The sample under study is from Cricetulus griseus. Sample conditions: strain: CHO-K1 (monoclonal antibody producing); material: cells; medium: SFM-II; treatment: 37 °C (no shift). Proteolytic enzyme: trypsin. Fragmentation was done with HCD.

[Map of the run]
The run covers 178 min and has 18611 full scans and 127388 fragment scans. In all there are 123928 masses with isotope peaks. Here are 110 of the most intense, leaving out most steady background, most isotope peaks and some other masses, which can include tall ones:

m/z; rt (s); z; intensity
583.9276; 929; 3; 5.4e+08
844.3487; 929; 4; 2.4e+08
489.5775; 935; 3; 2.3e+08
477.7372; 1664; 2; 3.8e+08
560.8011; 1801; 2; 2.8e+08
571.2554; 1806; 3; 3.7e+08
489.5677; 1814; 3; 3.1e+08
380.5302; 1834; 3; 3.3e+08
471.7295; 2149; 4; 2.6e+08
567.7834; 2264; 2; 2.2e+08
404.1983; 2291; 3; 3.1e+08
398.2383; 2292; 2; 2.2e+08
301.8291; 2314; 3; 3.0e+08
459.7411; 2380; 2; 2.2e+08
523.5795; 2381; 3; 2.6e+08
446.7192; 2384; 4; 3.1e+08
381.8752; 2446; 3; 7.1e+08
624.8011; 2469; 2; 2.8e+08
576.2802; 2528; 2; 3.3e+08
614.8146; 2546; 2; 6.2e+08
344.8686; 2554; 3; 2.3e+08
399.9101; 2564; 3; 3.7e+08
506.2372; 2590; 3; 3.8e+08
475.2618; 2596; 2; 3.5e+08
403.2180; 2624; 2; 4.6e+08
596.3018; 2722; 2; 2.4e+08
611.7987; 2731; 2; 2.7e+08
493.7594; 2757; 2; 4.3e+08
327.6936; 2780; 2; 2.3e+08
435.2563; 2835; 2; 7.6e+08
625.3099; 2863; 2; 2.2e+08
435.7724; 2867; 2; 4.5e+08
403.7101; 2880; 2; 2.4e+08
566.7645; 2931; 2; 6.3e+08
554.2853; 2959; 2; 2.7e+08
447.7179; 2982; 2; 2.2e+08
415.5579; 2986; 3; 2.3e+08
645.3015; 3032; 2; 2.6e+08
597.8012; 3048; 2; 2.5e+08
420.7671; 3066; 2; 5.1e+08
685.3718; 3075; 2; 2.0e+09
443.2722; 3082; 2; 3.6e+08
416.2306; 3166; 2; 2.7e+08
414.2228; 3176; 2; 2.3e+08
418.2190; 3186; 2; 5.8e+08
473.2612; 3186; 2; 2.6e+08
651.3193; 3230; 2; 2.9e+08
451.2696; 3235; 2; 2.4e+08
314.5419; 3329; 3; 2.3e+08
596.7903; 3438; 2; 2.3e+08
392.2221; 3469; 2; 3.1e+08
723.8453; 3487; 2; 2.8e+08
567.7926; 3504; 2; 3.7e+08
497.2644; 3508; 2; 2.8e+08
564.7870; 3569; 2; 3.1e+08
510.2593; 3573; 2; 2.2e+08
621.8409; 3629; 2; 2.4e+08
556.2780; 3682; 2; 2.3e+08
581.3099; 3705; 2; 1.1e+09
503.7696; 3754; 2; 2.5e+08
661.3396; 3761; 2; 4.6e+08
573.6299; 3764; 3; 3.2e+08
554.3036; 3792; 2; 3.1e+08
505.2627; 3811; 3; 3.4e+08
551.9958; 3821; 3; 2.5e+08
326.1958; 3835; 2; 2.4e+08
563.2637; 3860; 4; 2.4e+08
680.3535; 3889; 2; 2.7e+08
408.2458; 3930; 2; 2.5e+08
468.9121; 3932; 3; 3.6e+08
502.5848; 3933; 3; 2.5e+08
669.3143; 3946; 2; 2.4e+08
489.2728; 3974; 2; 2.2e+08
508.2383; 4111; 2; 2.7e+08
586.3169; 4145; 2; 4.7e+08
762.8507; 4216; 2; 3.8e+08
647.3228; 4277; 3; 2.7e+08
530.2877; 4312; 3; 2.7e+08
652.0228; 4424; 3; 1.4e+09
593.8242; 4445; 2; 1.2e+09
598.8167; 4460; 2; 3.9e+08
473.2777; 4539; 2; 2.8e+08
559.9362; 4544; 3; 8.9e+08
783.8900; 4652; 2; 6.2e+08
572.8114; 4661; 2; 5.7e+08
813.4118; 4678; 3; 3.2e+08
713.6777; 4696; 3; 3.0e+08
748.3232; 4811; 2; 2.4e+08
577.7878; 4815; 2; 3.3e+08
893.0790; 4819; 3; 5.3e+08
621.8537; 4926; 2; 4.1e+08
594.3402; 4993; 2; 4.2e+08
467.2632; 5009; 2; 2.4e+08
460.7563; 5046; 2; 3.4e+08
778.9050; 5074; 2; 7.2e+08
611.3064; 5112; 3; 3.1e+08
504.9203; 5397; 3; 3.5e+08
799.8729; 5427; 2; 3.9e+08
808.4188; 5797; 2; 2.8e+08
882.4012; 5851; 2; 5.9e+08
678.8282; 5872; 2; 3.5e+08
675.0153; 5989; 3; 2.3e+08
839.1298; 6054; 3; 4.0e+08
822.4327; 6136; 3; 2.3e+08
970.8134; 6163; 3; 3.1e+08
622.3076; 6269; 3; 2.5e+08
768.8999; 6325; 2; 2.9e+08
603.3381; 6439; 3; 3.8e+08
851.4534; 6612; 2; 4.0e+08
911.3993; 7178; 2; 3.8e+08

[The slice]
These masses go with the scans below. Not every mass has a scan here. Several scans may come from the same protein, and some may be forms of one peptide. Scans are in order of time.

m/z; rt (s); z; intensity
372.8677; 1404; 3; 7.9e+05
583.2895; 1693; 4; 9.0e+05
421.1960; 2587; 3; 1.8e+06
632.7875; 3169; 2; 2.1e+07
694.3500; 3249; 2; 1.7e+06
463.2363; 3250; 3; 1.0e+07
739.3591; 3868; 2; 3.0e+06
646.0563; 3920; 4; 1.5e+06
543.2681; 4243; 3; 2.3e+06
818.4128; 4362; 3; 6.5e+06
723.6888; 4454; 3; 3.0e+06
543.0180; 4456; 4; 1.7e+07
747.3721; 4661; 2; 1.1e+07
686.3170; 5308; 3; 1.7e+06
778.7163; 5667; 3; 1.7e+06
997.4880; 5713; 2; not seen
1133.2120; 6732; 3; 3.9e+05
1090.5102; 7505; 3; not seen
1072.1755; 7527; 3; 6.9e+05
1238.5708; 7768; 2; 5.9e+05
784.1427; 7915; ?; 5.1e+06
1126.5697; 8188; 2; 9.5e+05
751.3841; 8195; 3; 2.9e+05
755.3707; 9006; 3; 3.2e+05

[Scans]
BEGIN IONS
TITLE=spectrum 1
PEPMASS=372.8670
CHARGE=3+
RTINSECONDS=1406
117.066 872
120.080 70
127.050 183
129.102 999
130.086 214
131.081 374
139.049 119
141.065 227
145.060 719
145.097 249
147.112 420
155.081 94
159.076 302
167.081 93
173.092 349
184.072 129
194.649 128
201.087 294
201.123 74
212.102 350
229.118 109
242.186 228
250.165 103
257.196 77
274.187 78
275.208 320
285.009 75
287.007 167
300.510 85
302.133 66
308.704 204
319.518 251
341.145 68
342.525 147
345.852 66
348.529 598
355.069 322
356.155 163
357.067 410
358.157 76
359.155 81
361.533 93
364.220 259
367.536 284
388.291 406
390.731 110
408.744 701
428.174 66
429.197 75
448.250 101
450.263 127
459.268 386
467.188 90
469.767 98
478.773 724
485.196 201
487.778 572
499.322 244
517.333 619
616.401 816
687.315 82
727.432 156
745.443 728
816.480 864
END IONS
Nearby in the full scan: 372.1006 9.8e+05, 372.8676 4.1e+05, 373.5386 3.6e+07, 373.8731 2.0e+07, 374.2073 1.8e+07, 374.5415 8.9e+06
Ion assignments:
* 147.112 = y1 +K
* 388.291 = y3 +KL
* 194.649 = y3(2+)
* 517.333 = y4 +E
* 159.076 = b2 +SA
* 129.102 = y1-H2O
* 130.086 = y1-NH3
* 242.186 = y2-H2O
* 499.322 = y4-H2O
* 250.165 = y4-H2O(2+)
* 141.065 = b2-H2O
* 131.081 = a2
Rank 1: SAQEPSEKLK - 0.99
Source protein: ATPase family AAA domain-containing protein 2 (LOC100756717, A0A9J7GL84)

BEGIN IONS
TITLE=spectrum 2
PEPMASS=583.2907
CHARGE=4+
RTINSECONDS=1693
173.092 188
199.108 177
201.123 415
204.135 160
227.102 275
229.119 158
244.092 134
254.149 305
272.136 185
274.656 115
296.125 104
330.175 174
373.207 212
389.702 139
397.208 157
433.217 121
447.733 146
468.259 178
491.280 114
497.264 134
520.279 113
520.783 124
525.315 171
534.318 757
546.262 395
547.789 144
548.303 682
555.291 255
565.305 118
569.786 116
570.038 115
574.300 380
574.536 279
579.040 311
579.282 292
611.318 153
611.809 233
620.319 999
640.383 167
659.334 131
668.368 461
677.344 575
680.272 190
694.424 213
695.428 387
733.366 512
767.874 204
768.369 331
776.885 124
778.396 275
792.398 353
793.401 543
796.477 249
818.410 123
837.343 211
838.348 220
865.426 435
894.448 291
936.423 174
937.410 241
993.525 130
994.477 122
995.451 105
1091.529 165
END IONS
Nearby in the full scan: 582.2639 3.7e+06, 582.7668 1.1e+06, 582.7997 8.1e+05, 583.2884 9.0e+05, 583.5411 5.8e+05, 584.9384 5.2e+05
Ion assignments:
* 491.280 = y4
* 548.303 = y5 +G
* 274.656 = y5(2+)
* 677.344 = y6 +E
* 778.396 = y7 +T
* 389.702 = y7(2+)
* 865.426 = y8 +S
* 433.217 = y8(2+)
* 994.477 = y9 +E
* 1091.529 = y10 +P
* 546.262 = y10(2+)
* 272.136 = b2 +DR
* 468.259 = b4 +PV
* 555.291 = b5 +S
* 668.368 = b6 +L
* 796.477 = b7 +K
* 520.279 = b9(2+) +NE
* 620.319 = b11(2+) +EA
* 733.366 = b13(2+) +PE
* 776.885 = b14(2+) +S
* 659.334 = y6-H2O
* 330.175 = y6-H2O(2+)
* 611.318 = b11-H2O(2+)
* 611.809 = b11-NH3(2+)
* 767.874 = b14-H2O(2+)
* 768.369 = b14-NH3(2+)
* 818.410 = b15-H2O(2+)
* 640.383 = a6
* 579.040 = parent-NH3(4+)
* 199.108 = int(PE-CO)
* 201.123 = int(SL)
* 227.102 = int(PE)
* 244.092 = int(NE)
* 520.783 = b9(2+) M+1
Rank 1: DRPVSLKNEEAPESTEGSKEK - 0.99
Source protein: WASH complex subunit 2 (Washc2, Q91Y25)

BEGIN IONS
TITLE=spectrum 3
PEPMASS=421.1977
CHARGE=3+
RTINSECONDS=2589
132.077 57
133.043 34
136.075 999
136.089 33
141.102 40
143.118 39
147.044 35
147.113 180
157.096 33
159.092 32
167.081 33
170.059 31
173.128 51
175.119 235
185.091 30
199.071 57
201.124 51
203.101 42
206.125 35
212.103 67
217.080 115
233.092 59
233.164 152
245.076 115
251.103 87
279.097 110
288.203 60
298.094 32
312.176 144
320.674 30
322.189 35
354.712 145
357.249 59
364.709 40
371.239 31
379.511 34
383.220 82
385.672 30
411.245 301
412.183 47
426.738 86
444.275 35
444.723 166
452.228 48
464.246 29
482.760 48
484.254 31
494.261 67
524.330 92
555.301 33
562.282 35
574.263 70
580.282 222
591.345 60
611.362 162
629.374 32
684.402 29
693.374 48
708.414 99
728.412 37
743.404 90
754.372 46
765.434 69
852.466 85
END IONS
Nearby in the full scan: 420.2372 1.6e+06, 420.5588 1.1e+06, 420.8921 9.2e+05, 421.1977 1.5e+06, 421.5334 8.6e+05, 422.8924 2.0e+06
Ion assignments:
* 147.113 = y1 +K
* 357.249 = y3 +PL
* 444.275 = y4 +S
* 591.345 = y5 +F
* 728.412 = y6 +H
* 364.709 = y6(2+)
* 444.723 = y7(2+) +C(+57.02)
* 494.261 = y8(2+) +V
* 574.263 = y9(2+) +C(+57.02)
* 133.043 = imm C(cam)
Rank 1: NC(+57.02)VC(+57.02)HFSPLK - 0.90
Source protein: Proliferation-associated protein 2G4 (Pa2g4, G3HRK0)

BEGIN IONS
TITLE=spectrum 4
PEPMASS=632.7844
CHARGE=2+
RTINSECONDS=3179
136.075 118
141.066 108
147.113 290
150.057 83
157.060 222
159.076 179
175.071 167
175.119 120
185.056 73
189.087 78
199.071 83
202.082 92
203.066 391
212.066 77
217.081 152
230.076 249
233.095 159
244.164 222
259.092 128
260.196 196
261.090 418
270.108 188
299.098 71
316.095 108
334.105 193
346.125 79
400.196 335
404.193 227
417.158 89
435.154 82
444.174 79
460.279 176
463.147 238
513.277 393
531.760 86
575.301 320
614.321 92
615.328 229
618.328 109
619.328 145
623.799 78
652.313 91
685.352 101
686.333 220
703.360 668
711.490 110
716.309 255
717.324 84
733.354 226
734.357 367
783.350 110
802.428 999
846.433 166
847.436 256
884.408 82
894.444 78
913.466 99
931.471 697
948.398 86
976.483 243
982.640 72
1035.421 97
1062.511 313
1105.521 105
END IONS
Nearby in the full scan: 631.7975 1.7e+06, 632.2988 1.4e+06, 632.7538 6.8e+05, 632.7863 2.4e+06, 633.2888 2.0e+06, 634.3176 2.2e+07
Ion assignments:
* 147.113 = y1 +K
* 260.196 = y2 +L
* 460.279 = y4 +AE
* 575.301 = y5 +D
* 703.360 = y6 +Q
* 802.428 = y7 +V
* 931.471 = y8 +E
* 1062.511 = y9 +M
* 531.760 = y9(2+)
* 203.066 = b2 +SD
* 334.105 = b3 +M
* 463.147 = b4 +E
* 685.352 = y6-H2O
* 686.333 = y6-NH3
* 913.466 = y8-H2O
* 185.056 = b2-H2O
* 316.095 = b3-H2O
* 175.071 = a2
* 435.154 = a4
* 233.095 = int(ME-CO)
* 261.090 = int(ME)
* 444.174 = int(QDAE)
Rank 1: SDMEVQDAELK - 0.90
Source protein: Proliferation-associated protein 2G4 (Pa2g4, G3HRK0)

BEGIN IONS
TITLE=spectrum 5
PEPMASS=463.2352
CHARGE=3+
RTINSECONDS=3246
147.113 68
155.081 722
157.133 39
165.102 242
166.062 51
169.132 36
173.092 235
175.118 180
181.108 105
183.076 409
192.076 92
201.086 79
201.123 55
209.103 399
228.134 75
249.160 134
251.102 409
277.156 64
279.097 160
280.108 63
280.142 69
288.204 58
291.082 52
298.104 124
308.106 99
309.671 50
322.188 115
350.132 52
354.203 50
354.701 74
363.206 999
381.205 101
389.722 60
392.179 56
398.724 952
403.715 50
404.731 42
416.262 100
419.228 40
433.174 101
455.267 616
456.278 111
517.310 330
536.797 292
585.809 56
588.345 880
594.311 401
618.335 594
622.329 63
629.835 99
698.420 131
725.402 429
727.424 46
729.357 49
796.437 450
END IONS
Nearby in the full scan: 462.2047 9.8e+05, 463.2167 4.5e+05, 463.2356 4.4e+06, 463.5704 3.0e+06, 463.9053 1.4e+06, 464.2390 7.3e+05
Ion assignments:
* 175.118 = y1 +R
* 288.204 = y2 +L
* 416.262 = y3 +Q
* 517.310 = y4 +T
* 588.345 = y5 +A
* 725.402 = y6 +H
* 363.206 = y6(2+)
* 796.437 = y7 +A
* 398.724 = y7(2+)
* 455.267 = y8(2+) +I
* 536.797 = y9(2+) +Y
* 594.311 = y10(2+) +D
* 629.835 = y11(2+) +A
* 201.086 = b2 +EA
* 354.203 = y6-H2O(2+)
* 389.722 = y7-H2O(2+)
* 183.076 = b2-H2O
* 298.104 = b3-H2O
* 173.092 = a2
* 181.108 = int(AH-CO)
* 209.103 = int(AH)
* 249.160 = int(YI-CO)
* 251.102 = int(DY-CO)
* 277.156 = int(YI)
* 279.097 = int(DY)
* 280.142 = int(AHA)
* 322.188 = int(IAH)
* 350.132 = int(ADY)
* 392.179 = int(DYI)
Rank 1: EADYIAHATQLR - 0.99
Source protein: Heme-binding protein 1 (Hebp1, G3HB42)

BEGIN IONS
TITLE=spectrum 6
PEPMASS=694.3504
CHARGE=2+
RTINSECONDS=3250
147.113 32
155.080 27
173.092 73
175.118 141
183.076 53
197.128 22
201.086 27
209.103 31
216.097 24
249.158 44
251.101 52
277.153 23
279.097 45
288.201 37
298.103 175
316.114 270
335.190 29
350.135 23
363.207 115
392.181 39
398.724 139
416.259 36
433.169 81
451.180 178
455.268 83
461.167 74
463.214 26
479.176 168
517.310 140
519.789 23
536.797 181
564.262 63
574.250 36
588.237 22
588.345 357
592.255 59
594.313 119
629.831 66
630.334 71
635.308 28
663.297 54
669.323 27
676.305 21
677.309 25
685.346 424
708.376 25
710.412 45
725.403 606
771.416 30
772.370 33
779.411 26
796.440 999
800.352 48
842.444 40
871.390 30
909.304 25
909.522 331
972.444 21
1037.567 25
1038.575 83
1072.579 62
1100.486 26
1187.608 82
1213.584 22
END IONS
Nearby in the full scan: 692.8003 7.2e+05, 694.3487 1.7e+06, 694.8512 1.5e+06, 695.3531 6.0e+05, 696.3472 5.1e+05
The same neutral mass as scan 5, in a different charge state and at about the same time. Shared peaks include scan 5's y6, y6(2+), y7, y7(2+), y8(2+), y9(2+), y10(2+) and y11(2+).
Ion assignments:
* 175.118 = y1 +R
* 288.201 = y2 +L
* 416.259 = y3 +Q
* 517.310 = y4 +T
* 588.345 = y5 +A
* 725.403 = y6 +H
* 363.207 = y6(2+)
* 796.440 = y7 +A
* 398.724 = y7(2+)
* 909.522 = y8 +I
* 455.268 = y8(2+)
* 1072.579 = y9 +Y
* 536.797 = y9(2+)
* 1187.608 = y10 +D
* 594.313 = y10(2+)
* 629.831 = y11(2+) +A
* 201.086 = b2 +EA
* 316.114 = b3 +D
* 479.176 = b4 +Y
* 592.255 = b5 +I
* 663.297 = b6 +A
* 800.352 = b7 +H
* 871.390 = b8 +A
* 972.444 = b9 +T
* 1100.486 = b10 +Q
* 1213.584 = b11 +L
* 708.376 = y6-NH3
* 779.411 = y7-NH3
* 183.076 = b2-H2O
* 298.103 = b3-H2O
* 461.167 = b4-H2O
* 574.250 = b5-H2O
* 173.092 = a2
* 451.180 = a4
* 564.262 = a5
* 685.346 = parent-H2O(2+)
* 209.103 = int(AH)
* 249.158 = int(YI-CO)
* 251.101 = int(DY-CO)
* 277.153 = int(YI)
* 279.097 = int(DY)
* 350.135 = int(ADY)
* 392.181 = int(DYI)
* 463.214 = int(ADYI)
* 630.334 = y11(2+) M+1
Rank 1: EADYIAHATQLR - 0.99
Source protein: Heme-binding protein 1 (Hebp1, G3HB42)

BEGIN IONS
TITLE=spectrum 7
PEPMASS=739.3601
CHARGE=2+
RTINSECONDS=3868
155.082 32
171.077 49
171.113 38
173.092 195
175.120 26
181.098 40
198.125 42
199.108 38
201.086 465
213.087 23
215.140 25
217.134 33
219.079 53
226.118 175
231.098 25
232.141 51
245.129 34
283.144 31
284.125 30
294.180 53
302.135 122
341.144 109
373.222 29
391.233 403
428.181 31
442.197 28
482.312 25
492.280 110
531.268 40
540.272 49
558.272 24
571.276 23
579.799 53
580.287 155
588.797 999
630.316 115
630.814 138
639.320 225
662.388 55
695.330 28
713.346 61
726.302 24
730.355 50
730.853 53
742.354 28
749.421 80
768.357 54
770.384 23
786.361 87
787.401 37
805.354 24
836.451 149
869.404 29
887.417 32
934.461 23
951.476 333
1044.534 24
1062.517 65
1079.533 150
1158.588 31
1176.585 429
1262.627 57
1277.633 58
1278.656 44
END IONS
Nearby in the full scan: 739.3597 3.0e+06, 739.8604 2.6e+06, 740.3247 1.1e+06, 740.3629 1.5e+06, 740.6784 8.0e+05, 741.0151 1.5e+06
Ion assignments:
* 294.180 = y2 +FK
* 391.233 = y3 +P
* 492.280 = y4 +T
* 662.388 = y6 +GL
* 749.421 = y7 +S
* 836.451 = y8 +S
* 951.476 = y9 +D
* 1079.533 = y10 +Q
* 540.272 = y10(2+)
* 1176.585 = y11 +P
* 588.797 = y11(2+)
* 1277.633 = y12 +T
* 639.320 = y12(2+)
* 201.086 = b2 +AE
* 302.135 = b3 +T
* 373.222 = y3-H2O
* 1062.517 = y10-NH3
* 531.268 = y10-H2O(2+)
* 580.287 = y11-NH3(2+)
* 630.316 = y12-H2O(2+)
* 695.330 = y13-NH3(2+)
* 284.125 = b3-H2O
* 173.092 = a2
* 730.355 = parent-H2O(2+)
* 730.853 = parent-NH3(2+)
* 171.113 = int(GL)
* 181.098 = int(TP-H2O)
* 198.125 = int(PQ-CO)
* 199.108 = int(TP)
* 213.087 = int(ET-H2O)
* 215.140 = int(LT)
* 217.134 = int(PF-CO)
* 226.118 = int(PQ)
* 231.098 = int(ET)
* 245.129 = int(PF)
* 341.144 = int(PQD)
* 630.814 = y12-H2O(2+) M+1
Rank 1: AETPQDSSGLTPFK - 0.99
Source protein: WASH complex subunit 2 (Washc2, Q91Y25)

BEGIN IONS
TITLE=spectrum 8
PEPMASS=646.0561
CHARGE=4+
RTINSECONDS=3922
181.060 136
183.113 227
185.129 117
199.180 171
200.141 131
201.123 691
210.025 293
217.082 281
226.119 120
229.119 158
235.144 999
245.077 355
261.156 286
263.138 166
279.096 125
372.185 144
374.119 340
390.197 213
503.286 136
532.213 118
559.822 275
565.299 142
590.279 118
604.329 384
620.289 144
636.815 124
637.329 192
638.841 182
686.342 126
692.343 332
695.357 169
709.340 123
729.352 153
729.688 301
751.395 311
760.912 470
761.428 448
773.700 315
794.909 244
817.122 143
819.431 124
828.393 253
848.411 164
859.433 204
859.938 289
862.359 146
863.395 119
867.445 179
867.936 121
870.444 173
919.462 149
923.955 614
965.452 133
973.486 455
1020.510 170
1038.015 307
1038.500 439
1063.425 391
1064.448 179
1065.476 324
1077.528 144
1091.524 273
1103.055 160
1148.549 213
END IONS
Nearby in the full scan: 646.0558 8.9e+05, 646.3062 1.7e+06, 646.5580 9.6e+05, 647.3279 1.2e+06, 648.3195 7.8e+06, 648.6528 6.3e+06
Ion assignments:
* 620.289 = y5
* 1148.549 = y10
* 695.357 = y12(2+) +LK
* 794.909 = y14(2+) +QA
* 859.433 = y15(2+) +E
* 923.955 = y16(2+) +E
* 973.486 = y17(2+) +V
* 1038.015 = y18(2+) +E
* 692.343 = y18(3+)
* 773.700 = y20(3+) +DE
* 263.138 = b2 +VY
* 235.144 = a2
* 374.119 = int(DEE)
* 859.938 = y15(2+) M+1
Rank 1: VYDEEVEEQALKAEAEKSEQEK - 0.90
Source protein: WASH complex subunit 2 (Washc2, Q91Y25)

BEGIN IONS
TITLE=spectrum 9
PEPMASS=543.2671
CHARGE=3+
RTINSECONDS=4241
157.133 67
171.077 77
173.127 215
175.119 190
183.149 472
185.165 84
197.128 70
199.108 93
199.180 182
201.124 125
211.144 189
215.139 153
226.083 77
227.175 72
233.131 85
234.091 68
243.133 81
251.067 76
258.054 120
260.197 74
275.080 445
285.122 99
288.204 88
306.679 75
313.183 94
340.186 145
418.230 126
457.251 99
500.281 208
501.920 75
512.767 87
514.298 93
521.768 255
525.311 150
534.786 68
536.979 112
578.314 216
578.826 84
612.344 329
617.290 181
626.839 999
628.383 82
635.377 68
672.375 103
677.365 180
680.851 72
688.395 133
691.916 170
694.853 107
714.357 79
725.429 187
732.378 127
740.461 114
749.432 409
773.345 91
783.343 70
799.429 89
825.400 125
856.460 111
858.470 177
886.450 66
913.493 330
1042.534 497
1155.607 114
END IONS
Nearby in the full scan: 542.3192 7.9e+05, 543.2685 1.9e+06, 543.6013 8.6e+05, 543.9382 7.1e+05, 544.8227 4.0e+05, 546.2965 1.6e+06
Ion assignments:
* 260.197 = y2 +LK
* 525.311 = y4 +HQ
* 612.344 = y5 +S
* 306.679 = y5(2+)
* 725.429 = y6 +L
* 856.460 = y7 +M
* 913.493 = y8 +G
* 457.251 = y8(2+)
* 1042.534 = y9 +E
* 521.768 = y9(2+)
* 1155.607 = y10 +I
* 578.314 = y10(2+)
* 626.839 = y11(2+) +P
* 418.230 = y11(3+)
* 677.365 = y12(2+) +T
* 275.080 = b2 +NC(+57.02)
* 512.767 = y9-H2O(2+)
* 258.054 = b2-NH3
* 173.127 = int(LS-CO)
* 183.149 = int(PI-CO)
* 199.108 = int(TP)
* 201.124 = int(LS)
* 211.144 = int(PI)
* 215.139 = int(IE-CO)
* 243.133 = int(IE)
* 340.186 = int(PIE)
Rank 1: NC(+57.02)TPIEGMLSHQLK - 0.99
Source protein: Proliferation-associated protein 2G4 (Pa2g4, G3HRK0)

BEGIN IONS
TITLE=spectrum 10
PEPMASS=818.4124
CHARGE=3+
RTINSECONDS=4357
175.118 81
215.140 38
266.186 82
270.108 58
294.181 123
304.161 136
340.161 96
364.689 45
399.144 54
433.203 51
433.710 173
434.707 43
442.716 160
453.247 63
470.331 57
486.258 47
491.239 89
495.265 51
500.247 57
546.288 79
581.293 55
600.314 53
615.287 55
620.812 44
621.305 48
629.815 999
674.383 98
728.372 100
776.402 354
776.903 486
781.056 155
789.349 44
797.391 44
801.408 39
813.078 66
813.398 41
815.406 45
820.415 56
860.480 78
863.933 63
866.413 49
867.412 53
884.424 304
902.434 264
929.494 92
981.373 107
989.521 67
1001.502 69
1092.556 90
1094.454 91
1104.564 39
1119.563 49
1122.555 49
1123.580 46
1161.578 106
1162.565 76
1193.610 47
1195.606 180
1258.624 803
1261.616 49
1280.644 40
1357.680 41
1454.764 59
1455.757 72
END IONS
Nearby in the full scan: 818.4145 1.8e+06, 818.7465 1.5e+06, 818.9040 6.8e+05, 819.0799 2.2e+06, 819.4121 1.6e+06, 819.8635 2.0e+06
Ion assignments:
* 175.118 = y1 +R
* 304.161 = y2 +E
* 433.203 = y3 +E
* 546.288 = y4 +I
* 674.383 = y5 +K
* 860.480 = y7 +SV
* 989.521 = y8 +E
* 495.265 = y8(2+)
* 1104.564 = y9 +D
* 1161.578 = y10 +G
* 581.293 = y10(2+)
* 1258.624 = y11 +P
* 629.815 = y11(2+)
* 1357.680 = y12 +V
* 1454.764 = y13 +P
* 776.402 = y14(2+) +P
* 453.247 = b4
* 600.314 = b5 +F
* 728.372 = b6 +Q
* 815.406 = b7 +S
* 902.434 = b8 +S
* 1195.606 = b11 +PPV
* 486.258 = y8-H2O(2+)
* 620.812 = y11-H2O(2+)
* 621.305 = y11-NH3(2+)
* 797.391 = b7-H2O
* 884.424 = b8-H2O
* 270.108 = int(PGD)
* 294.181 = int(PPV)
* 340.161 = int(PNQ)
* 615.287 = int(PNQFQ)
* 776.903 = y14(2+) M+1
* 1455.757 = y13 M+1
Rank 1: IPNQFQSSPPVPGDESVKIEER - 0.98
Source protein: Heme-binding protein 1 (Hebp1, G3HB42)

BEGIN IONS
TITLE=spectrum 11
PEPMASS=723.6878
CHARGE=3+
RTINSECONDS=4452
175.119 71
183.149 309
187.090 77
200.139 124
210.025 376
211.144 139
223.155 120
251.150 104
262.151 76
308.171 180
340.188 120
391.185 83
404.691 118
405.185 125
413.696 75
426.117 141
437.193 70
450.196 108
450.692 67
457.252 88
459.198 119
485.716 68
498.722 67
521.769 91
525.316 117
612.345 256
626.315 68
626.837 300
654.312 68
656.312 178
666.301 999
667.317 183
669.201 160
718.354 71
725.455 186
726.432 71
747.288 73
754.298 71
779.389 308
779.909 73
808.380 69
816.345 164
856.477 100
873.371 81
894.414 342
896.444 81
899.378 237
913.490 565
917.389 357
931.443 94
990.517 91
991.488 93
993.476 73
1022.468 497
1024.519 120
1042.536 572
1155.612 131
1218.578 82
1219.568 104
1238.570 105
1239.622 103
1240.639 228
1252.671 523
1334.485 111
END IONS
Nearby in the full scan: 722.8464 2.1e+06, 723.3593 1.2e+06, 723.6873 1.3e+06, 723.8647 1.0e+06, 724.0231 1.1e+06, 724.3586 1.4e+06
Against scan 9, the neutral mass is about 541.26 Da heavier. Recurring here: that scan's y5, y7, y8, y8(2+), y9, y9(2+), y10 and y11(2+). Shifted by that mass: scan 9's b2 to 816.345 (b7 here).
Ion assignments:
* 525.316 = y4
* 612.345 = y5 +S
* 856.477 = y7 +ML
* 913.490 = y8 +G
* 457.252 = y8(2+)
* 1042.536 = y9 +E
* 521.769 = y9(2+)
* 1155.612 = y10 +I
* 1252.671 = y11 +P
* 626.837 = y11(2+)
* 931.443 = y16(2+)
* 308.171 = b3 +VAH
* 656.312 = b6 +SFN
* 816.345 = b7 +C(+57.02)
* 917.389 = b8 +T
* 459.198 = b8(2+)
* 1024.519 = y9-H2O
* 899.378 = b8-H2O
* 450.196 = b8-H2O(2+)
* 450.692 = b8-NH3(2+)
* 498.722 = b9-H2O(2+)
* 1238.570 = b11-H2O
* 183.149 = int(PI-CO)
* 211.144 = int(PI)
* 340.188 = int(PIE)
Rank 1: VAHSFNC(+57.02)TPIEGMLSHQLK - 0.99
Source protein: Proliferation-associated protein 2G4 (Pa2g4, G3HRK0)

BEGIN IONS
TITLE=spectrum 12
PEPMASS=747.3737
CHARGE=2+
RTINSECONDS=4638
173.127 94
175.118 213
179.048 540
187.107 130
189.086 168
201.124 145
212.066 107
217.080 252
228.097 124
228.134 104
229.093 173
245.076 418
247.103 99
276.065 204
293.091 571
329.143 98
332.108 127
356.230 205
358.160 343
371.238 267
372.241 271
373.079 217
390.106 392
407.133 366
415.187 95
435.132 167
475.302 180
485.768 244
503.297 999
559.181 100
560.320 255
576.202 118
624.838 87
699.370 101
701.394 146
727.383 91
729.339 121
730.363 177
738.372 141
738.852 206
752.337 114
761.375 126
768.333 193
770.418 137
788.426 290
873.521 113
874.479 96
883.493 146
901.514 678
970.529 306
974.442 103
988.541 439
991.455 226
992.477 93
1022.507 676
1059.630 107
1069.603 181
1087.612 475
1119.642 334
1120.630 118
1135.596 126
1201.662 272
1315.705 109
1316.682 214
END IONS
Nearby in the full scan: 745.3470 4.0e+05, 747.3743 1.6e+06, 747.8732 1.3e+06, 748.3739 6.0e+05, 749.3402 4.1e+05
Ion assignments:
* 179.048 = y1 +C(+57.02)
* 293.091 = y2 +N
* 407.133 = y3 +N
* 991.455 = y9
* 356.230 = b4
* 503.297 = b5 +F
* 701.394 = b7 +PT
* 788.426 = b8 +S
* 901.514 = b9 +I
* 988.541 = b10 +S
* 1087.612 = b11 +V
* 1201.662 = b12 +N
* 1315.705 = b13 +N
* 276.065 = y2-NH3
* 390.106 = y3-NH3
* 576.202 = y5-NH3
* 974.442 = y9-NH3
* 770.418 = b8-H2O
* 883.493 = b9-H2O
* 970.529 = b10-H2O
* 485.768 = b10-H2O(2+)
* 1069.603 = b11-H2O
* 475.302 = a5
* 873.521 = a9
* 738.372 = parent-H2O(2+)
* 738.852 = parent-NH3(2+)
* 173.127 = int(SI-CO)
* 187.107 = int(SV)
* 189.086 = int(TS)
* 201.124 = int(SI)
* 228.134 = int(GVA)
* 229.093 = int(NN)
Rank 1: KGVAFPTSISVNNC(+57.02) - 0.99
Source protein: Proliferation-associated protein 2G4 (Pa2g4, G3HRK0)

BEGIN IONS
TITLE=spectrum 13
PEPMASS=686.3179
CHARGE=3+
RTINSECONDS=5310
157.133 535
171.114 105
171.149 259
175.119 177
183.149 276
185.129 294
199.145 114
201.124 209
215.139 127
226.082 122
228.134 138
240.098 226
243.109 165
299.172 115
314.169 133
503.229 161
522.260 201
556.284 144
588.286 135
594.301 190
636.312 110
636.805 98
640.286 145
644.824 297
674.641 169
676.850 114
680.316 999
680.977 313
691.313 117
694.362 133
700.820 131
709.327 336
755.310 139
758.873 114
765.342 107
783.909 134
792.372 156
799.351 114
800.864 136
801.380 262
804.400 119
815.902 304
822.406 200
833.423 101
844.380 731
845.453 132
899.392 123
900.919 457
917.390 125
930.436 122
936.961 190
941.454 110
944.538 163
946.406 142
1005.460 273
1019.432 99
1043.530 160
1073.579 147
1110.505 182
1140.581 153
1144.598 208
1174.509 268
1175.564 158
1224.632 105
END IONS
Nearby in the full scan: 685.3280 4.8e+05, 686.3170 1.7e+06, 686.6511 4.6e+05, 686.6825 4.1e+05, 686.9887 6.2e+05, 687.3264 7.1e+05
Compared with scan 11, this peptide measures about 112.11 Da lighter. Recurring here: that scan's b8. Shifted by that mass: scan 11's y8 to 801.380 (y7 here), y9 to 930.436 (y8 here), y11 to 1140.581 (y10 here).
Ion assignments:
* 299.172 = y5(2+)
* 801.380 = y7 +GM(+15.99)
* 930.436 = y8 +E
* 1043.530 = y9 +I
* 522.260 = y9(2+)
* 1140.581 = y10 +P
* 171.114 = b2 +VA
* 917.390 = b8
* 899.392 = b16(2+)
* 1110.505 = b10-NH3
* 680.316 = parent-H2O(3+)
Rank 1: VAHSFNC(+57.02)TPIEGM(+15.99)LSHQL - 0.50
Source protein: Proliferation-associated protein 2G4 (Pa2g4, G3HRK0), if the peptide is right

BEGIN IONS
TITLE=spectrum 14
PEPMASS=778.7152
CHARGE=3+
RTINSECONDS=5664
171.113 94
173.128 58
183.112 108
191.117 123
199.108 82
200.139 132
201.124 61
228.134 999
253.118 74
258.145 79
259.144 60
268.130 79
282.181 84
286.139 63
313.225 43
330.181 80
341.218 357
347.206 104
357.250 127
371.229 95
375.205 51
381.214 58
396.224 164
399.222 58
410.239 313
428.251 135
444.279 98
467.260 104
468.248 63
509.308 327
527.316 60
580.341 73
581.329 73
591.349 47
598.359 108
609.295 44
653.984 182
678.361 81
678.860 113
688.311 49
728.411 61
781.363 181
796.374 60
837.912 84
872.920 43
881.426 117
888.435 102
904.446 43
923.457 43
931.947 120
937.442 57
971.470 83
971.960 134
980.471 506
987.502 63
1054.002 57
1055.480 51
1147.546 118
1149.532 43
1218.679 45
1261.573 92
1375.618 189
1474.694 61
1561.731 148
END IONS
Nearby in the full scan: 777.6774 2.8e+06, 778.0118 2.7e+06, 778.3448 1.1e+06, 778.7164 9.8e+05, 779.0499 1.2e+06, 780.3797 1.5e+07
Relative to scan 3, the neutral mass is about 1072.55 Da heavier. Recurring here: scan 3's y3, y4, y5 and y6.
Ion assignments:
* 357.250 = y3 +PLK
* 444.279 = y4 +S
* 591.349 = y5 +F
* 728.411 = y6 +H
* 888.435 = y7 +C(+57.02)
* 987.502 = y8 +V
* 1147.546 = y9 +C(+57.02)
* 1261.573 = y10 +N
* 1375.618 = y11 +N
* 688.311 = y11(2+)
* 1474.694 = y12 +V
* 1561.731 = y13 +S
* 781.363 = y13(2+)
* 837.912 = y14(2+) +I
* 881.426 = y15(2+) +S
* 931.947 = y16(2+) +T
* 980.471 = y17(2+) +P
* 1054.002 = y18(2+) +F
* 228.134 = b3 +GVA
* 375.205 = b4 +F
* 872.920 = y15-NH3(2+)
* 971.470 = y17-H2O(2+)
* 971.960 = y17-NH3(2+)
* 200.139 = a3
* 347.206 = a4
* 171.113 = int(VA)
* 173.128 = int(SI-CO)
* 183.112 = int(SI-H2O)
* 199.108 = int(PT)
* 201.124 = int(SI)
* 268.130 = int(PTS-H2O)
* 286.139 = int(PTS)
* 399.222 = int(PTSI)
Rank 1: GVAFPTSISVNNC(+57.02)VC(+57.02)HFSPLK - 0.99
Source protein: Proliferation-associated protein 2G4 (Pa2g4, G3HRK0)

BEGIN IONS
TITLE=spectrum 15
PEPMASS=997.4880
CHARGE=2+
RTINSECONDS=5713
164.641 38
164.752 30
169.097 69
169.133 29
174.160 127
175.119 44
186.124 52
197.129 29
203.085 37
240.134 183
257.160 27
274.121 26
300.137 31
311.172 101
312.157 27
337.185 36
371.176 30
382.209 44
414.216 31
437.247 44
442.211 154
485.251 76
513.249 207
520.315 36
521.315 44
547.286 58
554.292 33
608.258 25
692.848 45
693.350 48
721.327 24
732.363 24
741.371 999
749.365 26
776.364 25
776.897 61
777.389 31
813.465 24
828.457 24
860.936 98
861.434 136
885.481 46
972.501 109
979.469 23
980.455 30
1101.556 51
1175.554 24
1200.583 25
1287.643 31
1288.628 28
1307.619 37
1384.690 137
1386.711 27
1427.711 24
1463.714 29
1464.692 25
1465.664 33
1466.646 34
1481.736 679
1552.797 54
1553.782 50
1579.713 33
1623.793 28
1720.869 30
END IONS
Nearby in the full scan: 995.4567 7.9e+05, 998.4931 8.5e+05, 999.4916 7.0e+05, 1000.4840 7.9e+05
Ion assignments:
* 175.119 = y1 +R
* 547.286 = y5
* 828.457 = y8 +PAL
* 885.481 = y9 +G
* 972.501 = y10 +S
* 1101.556 = y11 +E
* 1287.643 = y12 +W
* 1384.690 = y13 +P
* 692.848 = y13(2+)
* 1481.736 = y14 +P
* 741.371 = y14(2+)
* 776.897 = y15(2+) +A
* 1623.793 = y16 +A
* 1720.869 = y17 +P
* 860.936 = y17(2+)
* 203.085 = b2 +AM
* 274.121 = b3 +A
* 371.176 = b4 +P
* 442.211 = b5 +A
* 513.249 = b6 +A
* 1463.714 = y14-H2O
* 732.363 = y14-H2O(2+)
* 414.216 = a5
* 485.251 = a6
* 169.097 = int(AP)
* 240.134 = int(APA)
* 300.137 = int(MAP)
* 311.172 = int(APAA)
* 337.185 = int(PAAP)
* 693.350 = y13(2+) M+1
* 861.434 = y17(2+) M+1
Rank 1: AMAPAAPPWESGPALSAVDR - 0.99
Source protein: WASH complex subunit 2 (Washc2, Q91Y25)

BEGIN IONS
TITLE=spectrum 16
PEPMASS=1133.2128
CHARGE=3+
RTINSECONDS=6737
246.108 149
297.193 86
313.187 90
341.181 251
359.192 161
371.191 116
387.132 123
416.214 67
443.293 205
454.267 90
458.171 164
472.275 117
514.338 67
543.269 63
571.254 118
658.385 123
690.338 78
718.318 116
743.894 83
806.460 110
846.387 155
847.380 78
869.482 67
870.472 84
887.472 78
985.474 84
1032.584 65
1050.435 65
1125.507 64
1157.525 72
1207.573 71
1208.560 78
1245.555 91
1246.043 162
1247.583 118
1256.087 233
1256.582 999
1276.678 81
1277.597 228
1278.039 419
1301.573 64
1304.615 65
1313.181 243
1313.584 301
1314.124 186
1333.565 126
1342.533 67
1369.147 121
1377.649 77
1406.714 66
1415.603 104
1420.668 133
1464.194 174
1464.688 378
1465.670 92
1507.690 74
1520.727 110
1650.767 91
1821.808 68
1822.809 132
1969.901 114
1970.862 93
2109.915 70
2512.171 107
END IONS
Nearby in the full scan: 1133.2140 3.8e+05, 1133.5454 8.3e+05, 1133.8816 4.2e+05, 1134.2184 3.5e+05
Ion assignments:
* 443.293 = y4
* 514.338 = y5 +A
* 658.385 = y7 +GS
* 1032.584 = y10 +NLF
* 1276.678 = y12 +ED
* 1520.727 = y14 +DE
* 1821.808 = y17 +GDE
* 1207.573 = y23(2+)
* 1256.087 = y24(2+) +P
* 246.108 = b3 +SAS
* 359.192 = b4 +L
* 472.275 = b5 +L
* 887.472 = b9
* 1247.583 = y24-NH3(2+)
* 341.181 = b4-H2O
* 454.267 = b5-H2O
* 869.482 = b9-H2O
* 870.472 = b9-NH3
* 297.193 = int(PAK)
* 416.214 = int(LSSQ)
* 1822.809 = y17 M+1
Rank 1: SASLLSSQLPTSGSLFGDEDEEDNLFGSAPAKK - 0.90
Source protein: WASH complex subunit 2 (Washc2, Q91Y25)

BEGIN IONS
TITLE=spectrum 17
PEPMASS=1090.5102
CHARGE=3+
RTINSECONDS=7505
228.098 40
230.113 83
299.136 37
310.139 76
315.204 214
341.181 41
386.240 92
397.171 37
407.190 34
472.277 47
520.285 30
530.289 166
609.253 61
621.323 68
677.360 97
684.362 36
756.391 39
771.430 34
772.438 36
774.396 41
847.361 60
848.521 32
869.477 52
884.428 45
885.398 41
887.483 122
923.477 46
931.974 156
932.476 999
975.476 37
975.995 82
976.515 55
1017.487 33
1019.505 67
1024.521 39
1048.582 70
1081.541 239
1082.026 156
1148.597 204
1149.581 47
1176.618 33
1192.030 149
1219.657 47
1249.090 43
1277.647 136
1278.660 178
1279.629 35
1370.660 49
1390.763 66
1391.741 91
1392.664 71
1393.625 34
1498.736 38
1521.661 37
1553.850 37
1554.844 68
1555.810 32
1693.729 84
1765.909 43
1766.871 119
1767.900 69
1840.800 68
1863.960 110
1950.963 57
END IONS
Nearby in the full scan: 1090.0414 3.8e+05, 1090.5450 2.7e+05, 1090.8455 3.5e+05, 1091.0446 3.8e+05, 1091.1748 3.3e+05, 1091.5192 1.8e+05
Relative to scan 16, the neutral mass is about 128.11 Da lighter. Shared peaks include scan 16's b5 and b9. Shifted by that mass, divided by the ion's charge: scan 16's y5 to 386.240 (y4 here), y7 to 530.289 (y6 here), y17 to 1693.729 (y16 here), y24(2+) to 1192.030 (y23(2+) here).
Ion assignments:
* 315.204 = y3 +PAK
* 386.240 = y4 +A
* 530.289 = y6 +GS
* 677.360 = y7 +F
* 1019.505 = y10 +DNL
* 1521.661 = y14
* 1693.729 = y16 +GD
* 847.361 = y16(2+)
* 1840.800 = y17 +F
* 1192.030 = y23(2+)
* 472.277 = b5
* 774.396 = b8 +SSQ
* 887.483 = b9 +L
* 772.438 = y8-H2O
* 228.098 = b3-H2O
* 341.181 = b4-H2O
* 756.391 = b8-H2O
* 869.477 = b9-H2O
Rank 1: SASLLSSQLPTSGSLFGDEDEEDNLFGSAPAK - 0.90
Source protein: WASH complex subunit 2 (Washc2, Q91Y25)

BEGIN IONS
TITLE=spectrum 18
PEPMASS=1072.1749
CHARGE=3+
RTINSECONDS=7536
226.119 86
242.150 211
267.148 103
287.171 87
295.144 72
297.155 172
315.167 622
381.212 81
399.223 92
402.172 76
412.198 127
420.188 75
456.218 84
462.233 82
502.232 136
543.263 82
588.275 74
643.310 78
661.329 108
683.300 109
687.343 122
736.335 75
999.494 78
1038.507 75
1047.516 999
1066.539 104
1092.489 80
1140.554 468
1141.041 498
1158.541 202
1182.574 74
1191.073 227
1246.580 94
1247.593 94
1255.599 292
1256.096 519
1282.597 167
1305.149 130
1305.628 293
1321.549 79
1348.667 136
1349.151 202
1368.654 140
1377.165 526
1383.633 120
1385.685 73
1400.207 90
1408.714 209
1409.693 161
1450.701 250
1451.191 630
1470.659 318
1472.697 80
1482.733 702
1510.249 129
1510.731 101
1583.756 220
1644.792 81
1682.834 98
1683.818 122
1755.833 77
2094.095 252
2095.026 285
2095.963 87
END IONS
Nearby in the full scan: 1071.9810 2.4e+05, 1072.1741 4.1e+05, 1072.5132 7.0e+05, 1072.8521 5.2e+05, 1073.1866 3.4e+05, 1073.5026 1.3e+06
Ion assignments:
* 683.300 = y5
* 1282.597 = y11
* 1383.633 = y12 +T
* 1470.659 = y13 +S
* 1583.756 = y14 +L
* 1682.834 = y15 +V
* 1047.516 = y18(2+) +PWQ
* 1140.554 = y19(2+) +W
* 1191.073 = y20(2+) +T
* 1255.599 = y21(2+) +E
* 1305.149 = y22(2+) +V
* 1348.667 = y23(2+) +S
* 1377.165 = y24(2+) +G
* 1450.701 = y25(2+) +F
* 315.167 = b3 +NSL
* 462.233 = b4 +F
* 1038.507 = y18-H2O(2+)
* 1182.574 = y20-NH3(2+)
* 1246.580 = y21-H2O(2+)
* 1368.654 = y24-NH3(2+)
* 297.155 = b3-H2O
* 502.232 = b5-NH3
* 588.275 = b6-H2O
* 687.343 = b7-H2O
* 287.171 = a3
* 412.198 = int(PWQ)
* 1256.096 = y21(2+) M+1
* 1451.191 = y25(2+) M+1
Rank 1: NSLFGSVETWPWQVLSTGGKEEVSYEER - 0.99
Source protein: Heme-binding protein 1 (Hebp1, G3HB42)

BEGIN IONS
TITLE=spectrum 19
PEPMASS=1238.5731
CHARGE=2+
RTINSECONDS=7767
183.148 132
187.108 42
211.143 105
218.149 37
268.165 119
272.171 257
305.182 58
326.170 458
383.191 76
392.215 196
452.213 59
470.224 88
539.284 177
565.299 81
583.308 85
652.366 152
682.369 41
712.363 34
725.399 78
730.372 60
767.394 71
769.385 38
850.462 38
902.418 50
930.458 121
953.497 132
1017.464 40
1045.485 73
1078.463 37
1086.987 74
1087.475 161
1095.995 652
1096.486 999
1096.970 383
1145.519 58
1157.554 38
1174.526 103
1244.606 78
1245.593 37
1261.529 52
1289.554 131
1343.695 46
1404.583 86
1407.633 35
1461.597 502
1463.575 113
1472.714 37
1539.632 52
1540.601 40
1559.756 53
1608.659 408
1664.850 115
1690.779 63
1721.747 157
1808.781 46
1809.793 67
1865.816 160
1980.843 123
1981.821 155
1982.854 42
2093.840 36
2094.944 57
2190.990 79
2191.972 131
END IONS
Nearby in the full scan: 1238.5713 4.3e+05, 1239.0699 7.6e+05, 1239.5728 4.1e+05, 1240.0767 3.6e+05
Ion assignments:
* 218.149 = y2 +AK
* 305.182 = y3 +S
* 392.215 = y4 +S
* 539.284 = y5 +F
* 652.366 = y6 +L
* 767.394 = y7 +D
* 930.458 = y8 +Y
* 1045.485 = y9 +D
* 1174.526 = y10 +E
* 1289.554 = y11 +D
* 1404.583 = y12 +D
* 1461.597 = y13 +G
* 1608.659 = y14 +F
* 1721.747 = y15 +L
* 1808.781 = y16 +S
* 1865.816 = y17 +G
* 1980.843 = y18 +D
* 2190.990 = y20 +PL
* 1095.995 = y20(2+)
* 1145.519 = y21(2+) +V
* 187.108 = b2 +VS
* 1086.987 = y20-H2O(2+)
* 1087.475 = y20-NH3(2+)
* 268.165 = b3-H2O
* 850.462 = b9-H2O
* 183.148 = int(PL-CO)
* 211.143 = int(PL)
* 326.170 = int(PLD)
* 383.191 = int(PLDG)
* 470.224 = int(PLDGS)
* 583.308 = int(PLDGSL)
* 1809.793 = y16 M+1
Rank 1: VSVPLDGSLFGDDEDYDLFSSAK - 0.99
Source protein: WASH complex subunit 2 (Washc2, Q91Y25)
Likely co-fragmented peptide: QTEVETVMSEVSGFPMPQLDPR [z=2] - y2 272.171, y6 725.399, y11 1244.606, y13 1472.714, y14 1559.756

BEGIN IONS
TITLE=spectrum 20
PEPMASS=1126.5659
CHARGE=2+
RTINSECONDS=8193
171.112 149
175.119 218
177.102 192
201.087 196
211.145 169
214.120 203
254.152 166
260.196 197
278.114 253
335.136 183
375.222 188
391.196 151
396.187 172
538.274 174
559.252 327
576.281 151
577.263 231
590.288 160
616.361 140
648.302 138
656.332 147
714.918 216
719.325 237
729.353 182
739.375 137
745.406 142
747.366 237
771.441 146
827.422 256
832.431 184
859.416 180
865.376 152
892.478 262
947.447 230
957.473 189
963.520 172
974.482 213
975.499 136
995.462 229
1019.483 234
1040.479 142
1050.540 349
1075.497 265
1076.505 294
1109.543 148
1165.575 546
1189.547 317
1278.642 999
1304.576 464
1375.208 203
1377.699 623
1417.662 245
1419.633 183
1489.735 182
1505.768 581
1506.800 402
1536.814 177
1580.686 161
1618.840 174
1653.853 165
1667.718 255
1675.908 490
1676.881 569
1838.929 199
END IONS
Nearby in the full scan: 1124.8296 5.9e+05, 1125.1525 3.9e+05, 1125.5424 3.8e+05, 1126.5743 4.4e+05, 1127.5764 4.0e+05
Ion assignments:
* 260.196 = y2 +IK
* 375.222 = y3 +D
* 616.361 = y5 +QL
* 745.406 = y6 +E
* 892.478 = y7 +F
* 963.520 = y8 +A
* 1050.540 = y9 +S
* 1165.575 = y10 +D
* 1278.642 = y11 +L
* 1377.699 = y12 +V
* 1505.768 = y13 +Q
* 1618.840 = y14 +L
* 1675.908 = y15 +G
* 1838.929 = y16 +Y
* 201.087 = b2 +EA
* 577.263 = b5 +VNY
* 747.366 = b7 +GL
* 974.482 = b9 +QV
* 396.187 = b4-H2O
* 559.252 = b5-H2O
* 729.353 = b7-H2O
* 957.473 = b9-NH3
* 1489.735 = b14-H2O
* 171.112 = int(AV)
* 214.120 = int(VN)
* 278.114 = int(NY)
* 335.136 = int(NYG)
Rank 1: EAVNYGLQVLDSAFEQLDIK - 0.90
Source protein: WASH complex subunit 2 (Washc2, Q91Y25)

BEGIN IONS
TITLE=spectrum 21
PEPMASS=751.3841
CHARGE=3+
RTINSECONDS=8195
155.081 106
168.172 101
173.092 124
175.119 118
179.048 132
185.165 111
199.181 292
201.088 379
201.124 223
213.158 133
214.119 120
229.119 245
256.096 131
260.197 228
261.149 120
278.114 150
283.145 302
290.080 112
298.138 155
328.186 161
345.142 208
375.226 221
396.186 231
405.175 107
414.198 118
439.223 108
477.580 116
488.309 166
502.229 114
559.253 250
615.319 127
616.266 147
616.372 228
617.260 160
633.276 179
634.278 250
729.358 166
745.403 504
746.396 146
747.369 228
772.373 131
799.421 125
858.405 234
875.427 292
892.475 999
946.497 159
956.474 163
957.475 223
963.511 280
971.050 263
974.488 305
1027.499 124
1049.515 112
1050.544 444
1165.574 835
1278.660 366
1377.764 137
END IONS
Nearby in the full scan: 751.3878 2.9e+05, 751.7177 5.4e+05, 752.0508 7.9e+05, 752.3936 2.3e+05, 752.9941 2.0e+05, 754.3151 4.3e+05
The same neutral mass as scan 20, at another charge and at about the same time. The peaks in common include scan 20's y3, y5, y6, y7, y8, y9, y10 and y11.
Ion assignments:
* 260.197 = y2 +IK
* 375.226 = y3 +D
* 488.309 = y4 +L
* 616.372 = y5 +Q
* 745.403 = y6 +E
* 892.475 = y7 +F
* 963.511 = y8 +A
* 1050.544 = y9 +S
* 1165.574 = y10 +D
* 1278.660 = y11 +L
* 201.088 = b2 +EA
* 414.198 = b4 +VN
* 634.278 = b6 +YG
* 747.369 = b7 +L
* 875.427 = b8 +Q
* 974.488 = b9 +V
* 946.497 = y8-NH3
* 396.186 = b4-H2O
* 559.253 = b5-H2O
* 616.266 = b6-H2O
* 617.260 = b6-NH3
* 729.358 = b7-H2O
* 858.405 = b8-NH3
* 956.474 = b9-H2O
* 957.475 = b9-NH3
* 173.092 = a2
* 185.165 = int(VL-CO)
* 201.124 = int(LD-CO)
* 213.158 = int(VL)
* 214.119 = int(VN)
* 229.119 = int(LD)
* 278.114 = int(NY)
* 328.186 = int(VLD)
* 405.175 = int(FEQ)
Rank 1: EAVNYGLQVLDSAFEQLDIK - 0.99
Source protein: WASH complex subunit 2 (Washc2, Q91Y25)

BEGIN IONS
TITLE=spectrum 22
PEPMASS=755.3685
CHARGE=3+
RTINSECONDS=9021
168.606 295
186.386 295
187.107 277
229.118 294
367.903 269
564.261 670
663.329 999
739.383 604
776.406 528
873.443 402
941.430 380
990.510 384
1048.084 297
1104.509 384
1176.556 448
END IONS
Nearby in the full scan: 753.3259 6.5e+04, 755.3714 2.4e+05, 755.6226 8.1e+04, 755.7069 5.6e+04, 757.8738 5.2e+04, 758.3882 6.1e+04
Ion assignments:
* 564.261 = y6
* 663.329 = y7 +V
* 776.406 = y8 +L
* 990.510 = y10 +DV
* 941.430 = b8
* 1104.509 = b9 +Y
* 187.107 = y2-NH3
* 229.118 = int(EV)
Rank 1: AEFEVHEVYAVDVLVSSGEGK - 0.90
Source protein: Proliferation-associated protein 2G4 (Pa2g4, G3HRK0)

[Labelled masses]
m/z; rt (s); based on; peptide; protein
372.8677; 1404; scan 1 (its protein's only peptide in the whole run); SAQEPSEKLK; ATPase family AAA domain-containing protein 2 (A0A9J7GL84) (rests on one peptide)
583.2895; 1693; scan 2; DRPVSLKNEEAPESTEGSKEK; Washc2
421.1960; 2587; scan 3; NC(+57.02)VC(+57.02)HFSPLK; Pa2g4
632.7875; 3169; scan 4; SDMEVQDAELK; Pa2g4
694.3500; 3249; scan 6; EADYIAHATQLR; Hebp1
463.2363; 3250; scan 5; EADYIAHATQLR; Hebp1
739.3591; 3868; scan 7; AETPQDSSGLTPFK; Washc2
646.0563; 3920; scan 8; VYDEEVEEQALKAEAEKSEQEK; Washc2
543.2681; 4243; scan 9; NC(+57.02)TPIEGMLSHQLK; Pa2g4
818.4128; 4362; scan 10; IPNQFQSSPPVPGDESVKIEER; Hebp1
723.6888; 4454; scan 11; VAHSFNC(+57.02)TPIEGMLSHQLK; Pa2g4
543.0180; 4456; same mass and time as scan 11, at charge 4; VAHSFNC(+57.02)TPIEGMLSHQLK; Pa2g4
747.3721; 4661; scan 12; KGVAFPTSISVNNC(+57.02); Pa2g4
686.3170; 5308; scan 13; VAHSFNC(+57.02)TPIEGM(+15.99)LSHQL (uncertain); Pa2g4, if the peptide is right
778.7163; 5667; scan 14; GVAFPTSISVNNC(+57.02)VC(+57.02)HFSPLK; Pa2g4
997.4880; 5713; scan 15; AMAPAAPPWESGPALSAVDR; Washc2
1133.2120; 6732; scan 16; SASLLSSQLPTSGSLFGDEDEEDNLFGSAPAKK; Washc2
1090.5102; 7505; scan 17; SASLLSSQLPTSGSLFGDEDEEDNLFGSAPAK; Washc2
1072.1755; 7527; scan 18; NSLFGSVETWPWQVLSTGGKEEVSYEER; Hebp1
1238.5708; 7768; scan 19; VSVPLDGSLFGDDEDYDLFSSAK; Washc2
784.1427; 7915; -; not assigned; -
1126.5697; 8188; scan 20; EAVNYGLQVLDSAFEQLDIK; Washc2
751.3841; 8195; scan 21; EAVNYGLQVLDSAFEQLDIK; Washc2
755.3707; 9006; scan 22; AEFEVHEVYAVDVLVSSGEGK; Pa2g4

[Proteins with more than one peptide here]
- Scans 2, 7, 8, 15, 16, 17, 19, 20 and 21: 8 peptides of WASH complex subunit 2 (Washc2, Q91Y25). These scans cover residues 98-119, 134-153, 540-572, 846-868, 883-903, 908-921 and 1072-1091 of its 1317 residues.
- Scans 3, 4, 9, 11, 12, 14 and 22: 7 peptides of Proliferation-associated protein 2G4 (Pa2g4, G3HRK0). These scans cover residues 72-93, 173-191, 216-236 and 345-355 of its 394 residues. Scan 13 may belong here too.
- Scans 5, 6, 10 and 18: 3 peptides of Heme-binding protein 1 (Hebp1, G3HB42). These scans cover residues 7-34, 104-125 and 141-152 of its 190 residues.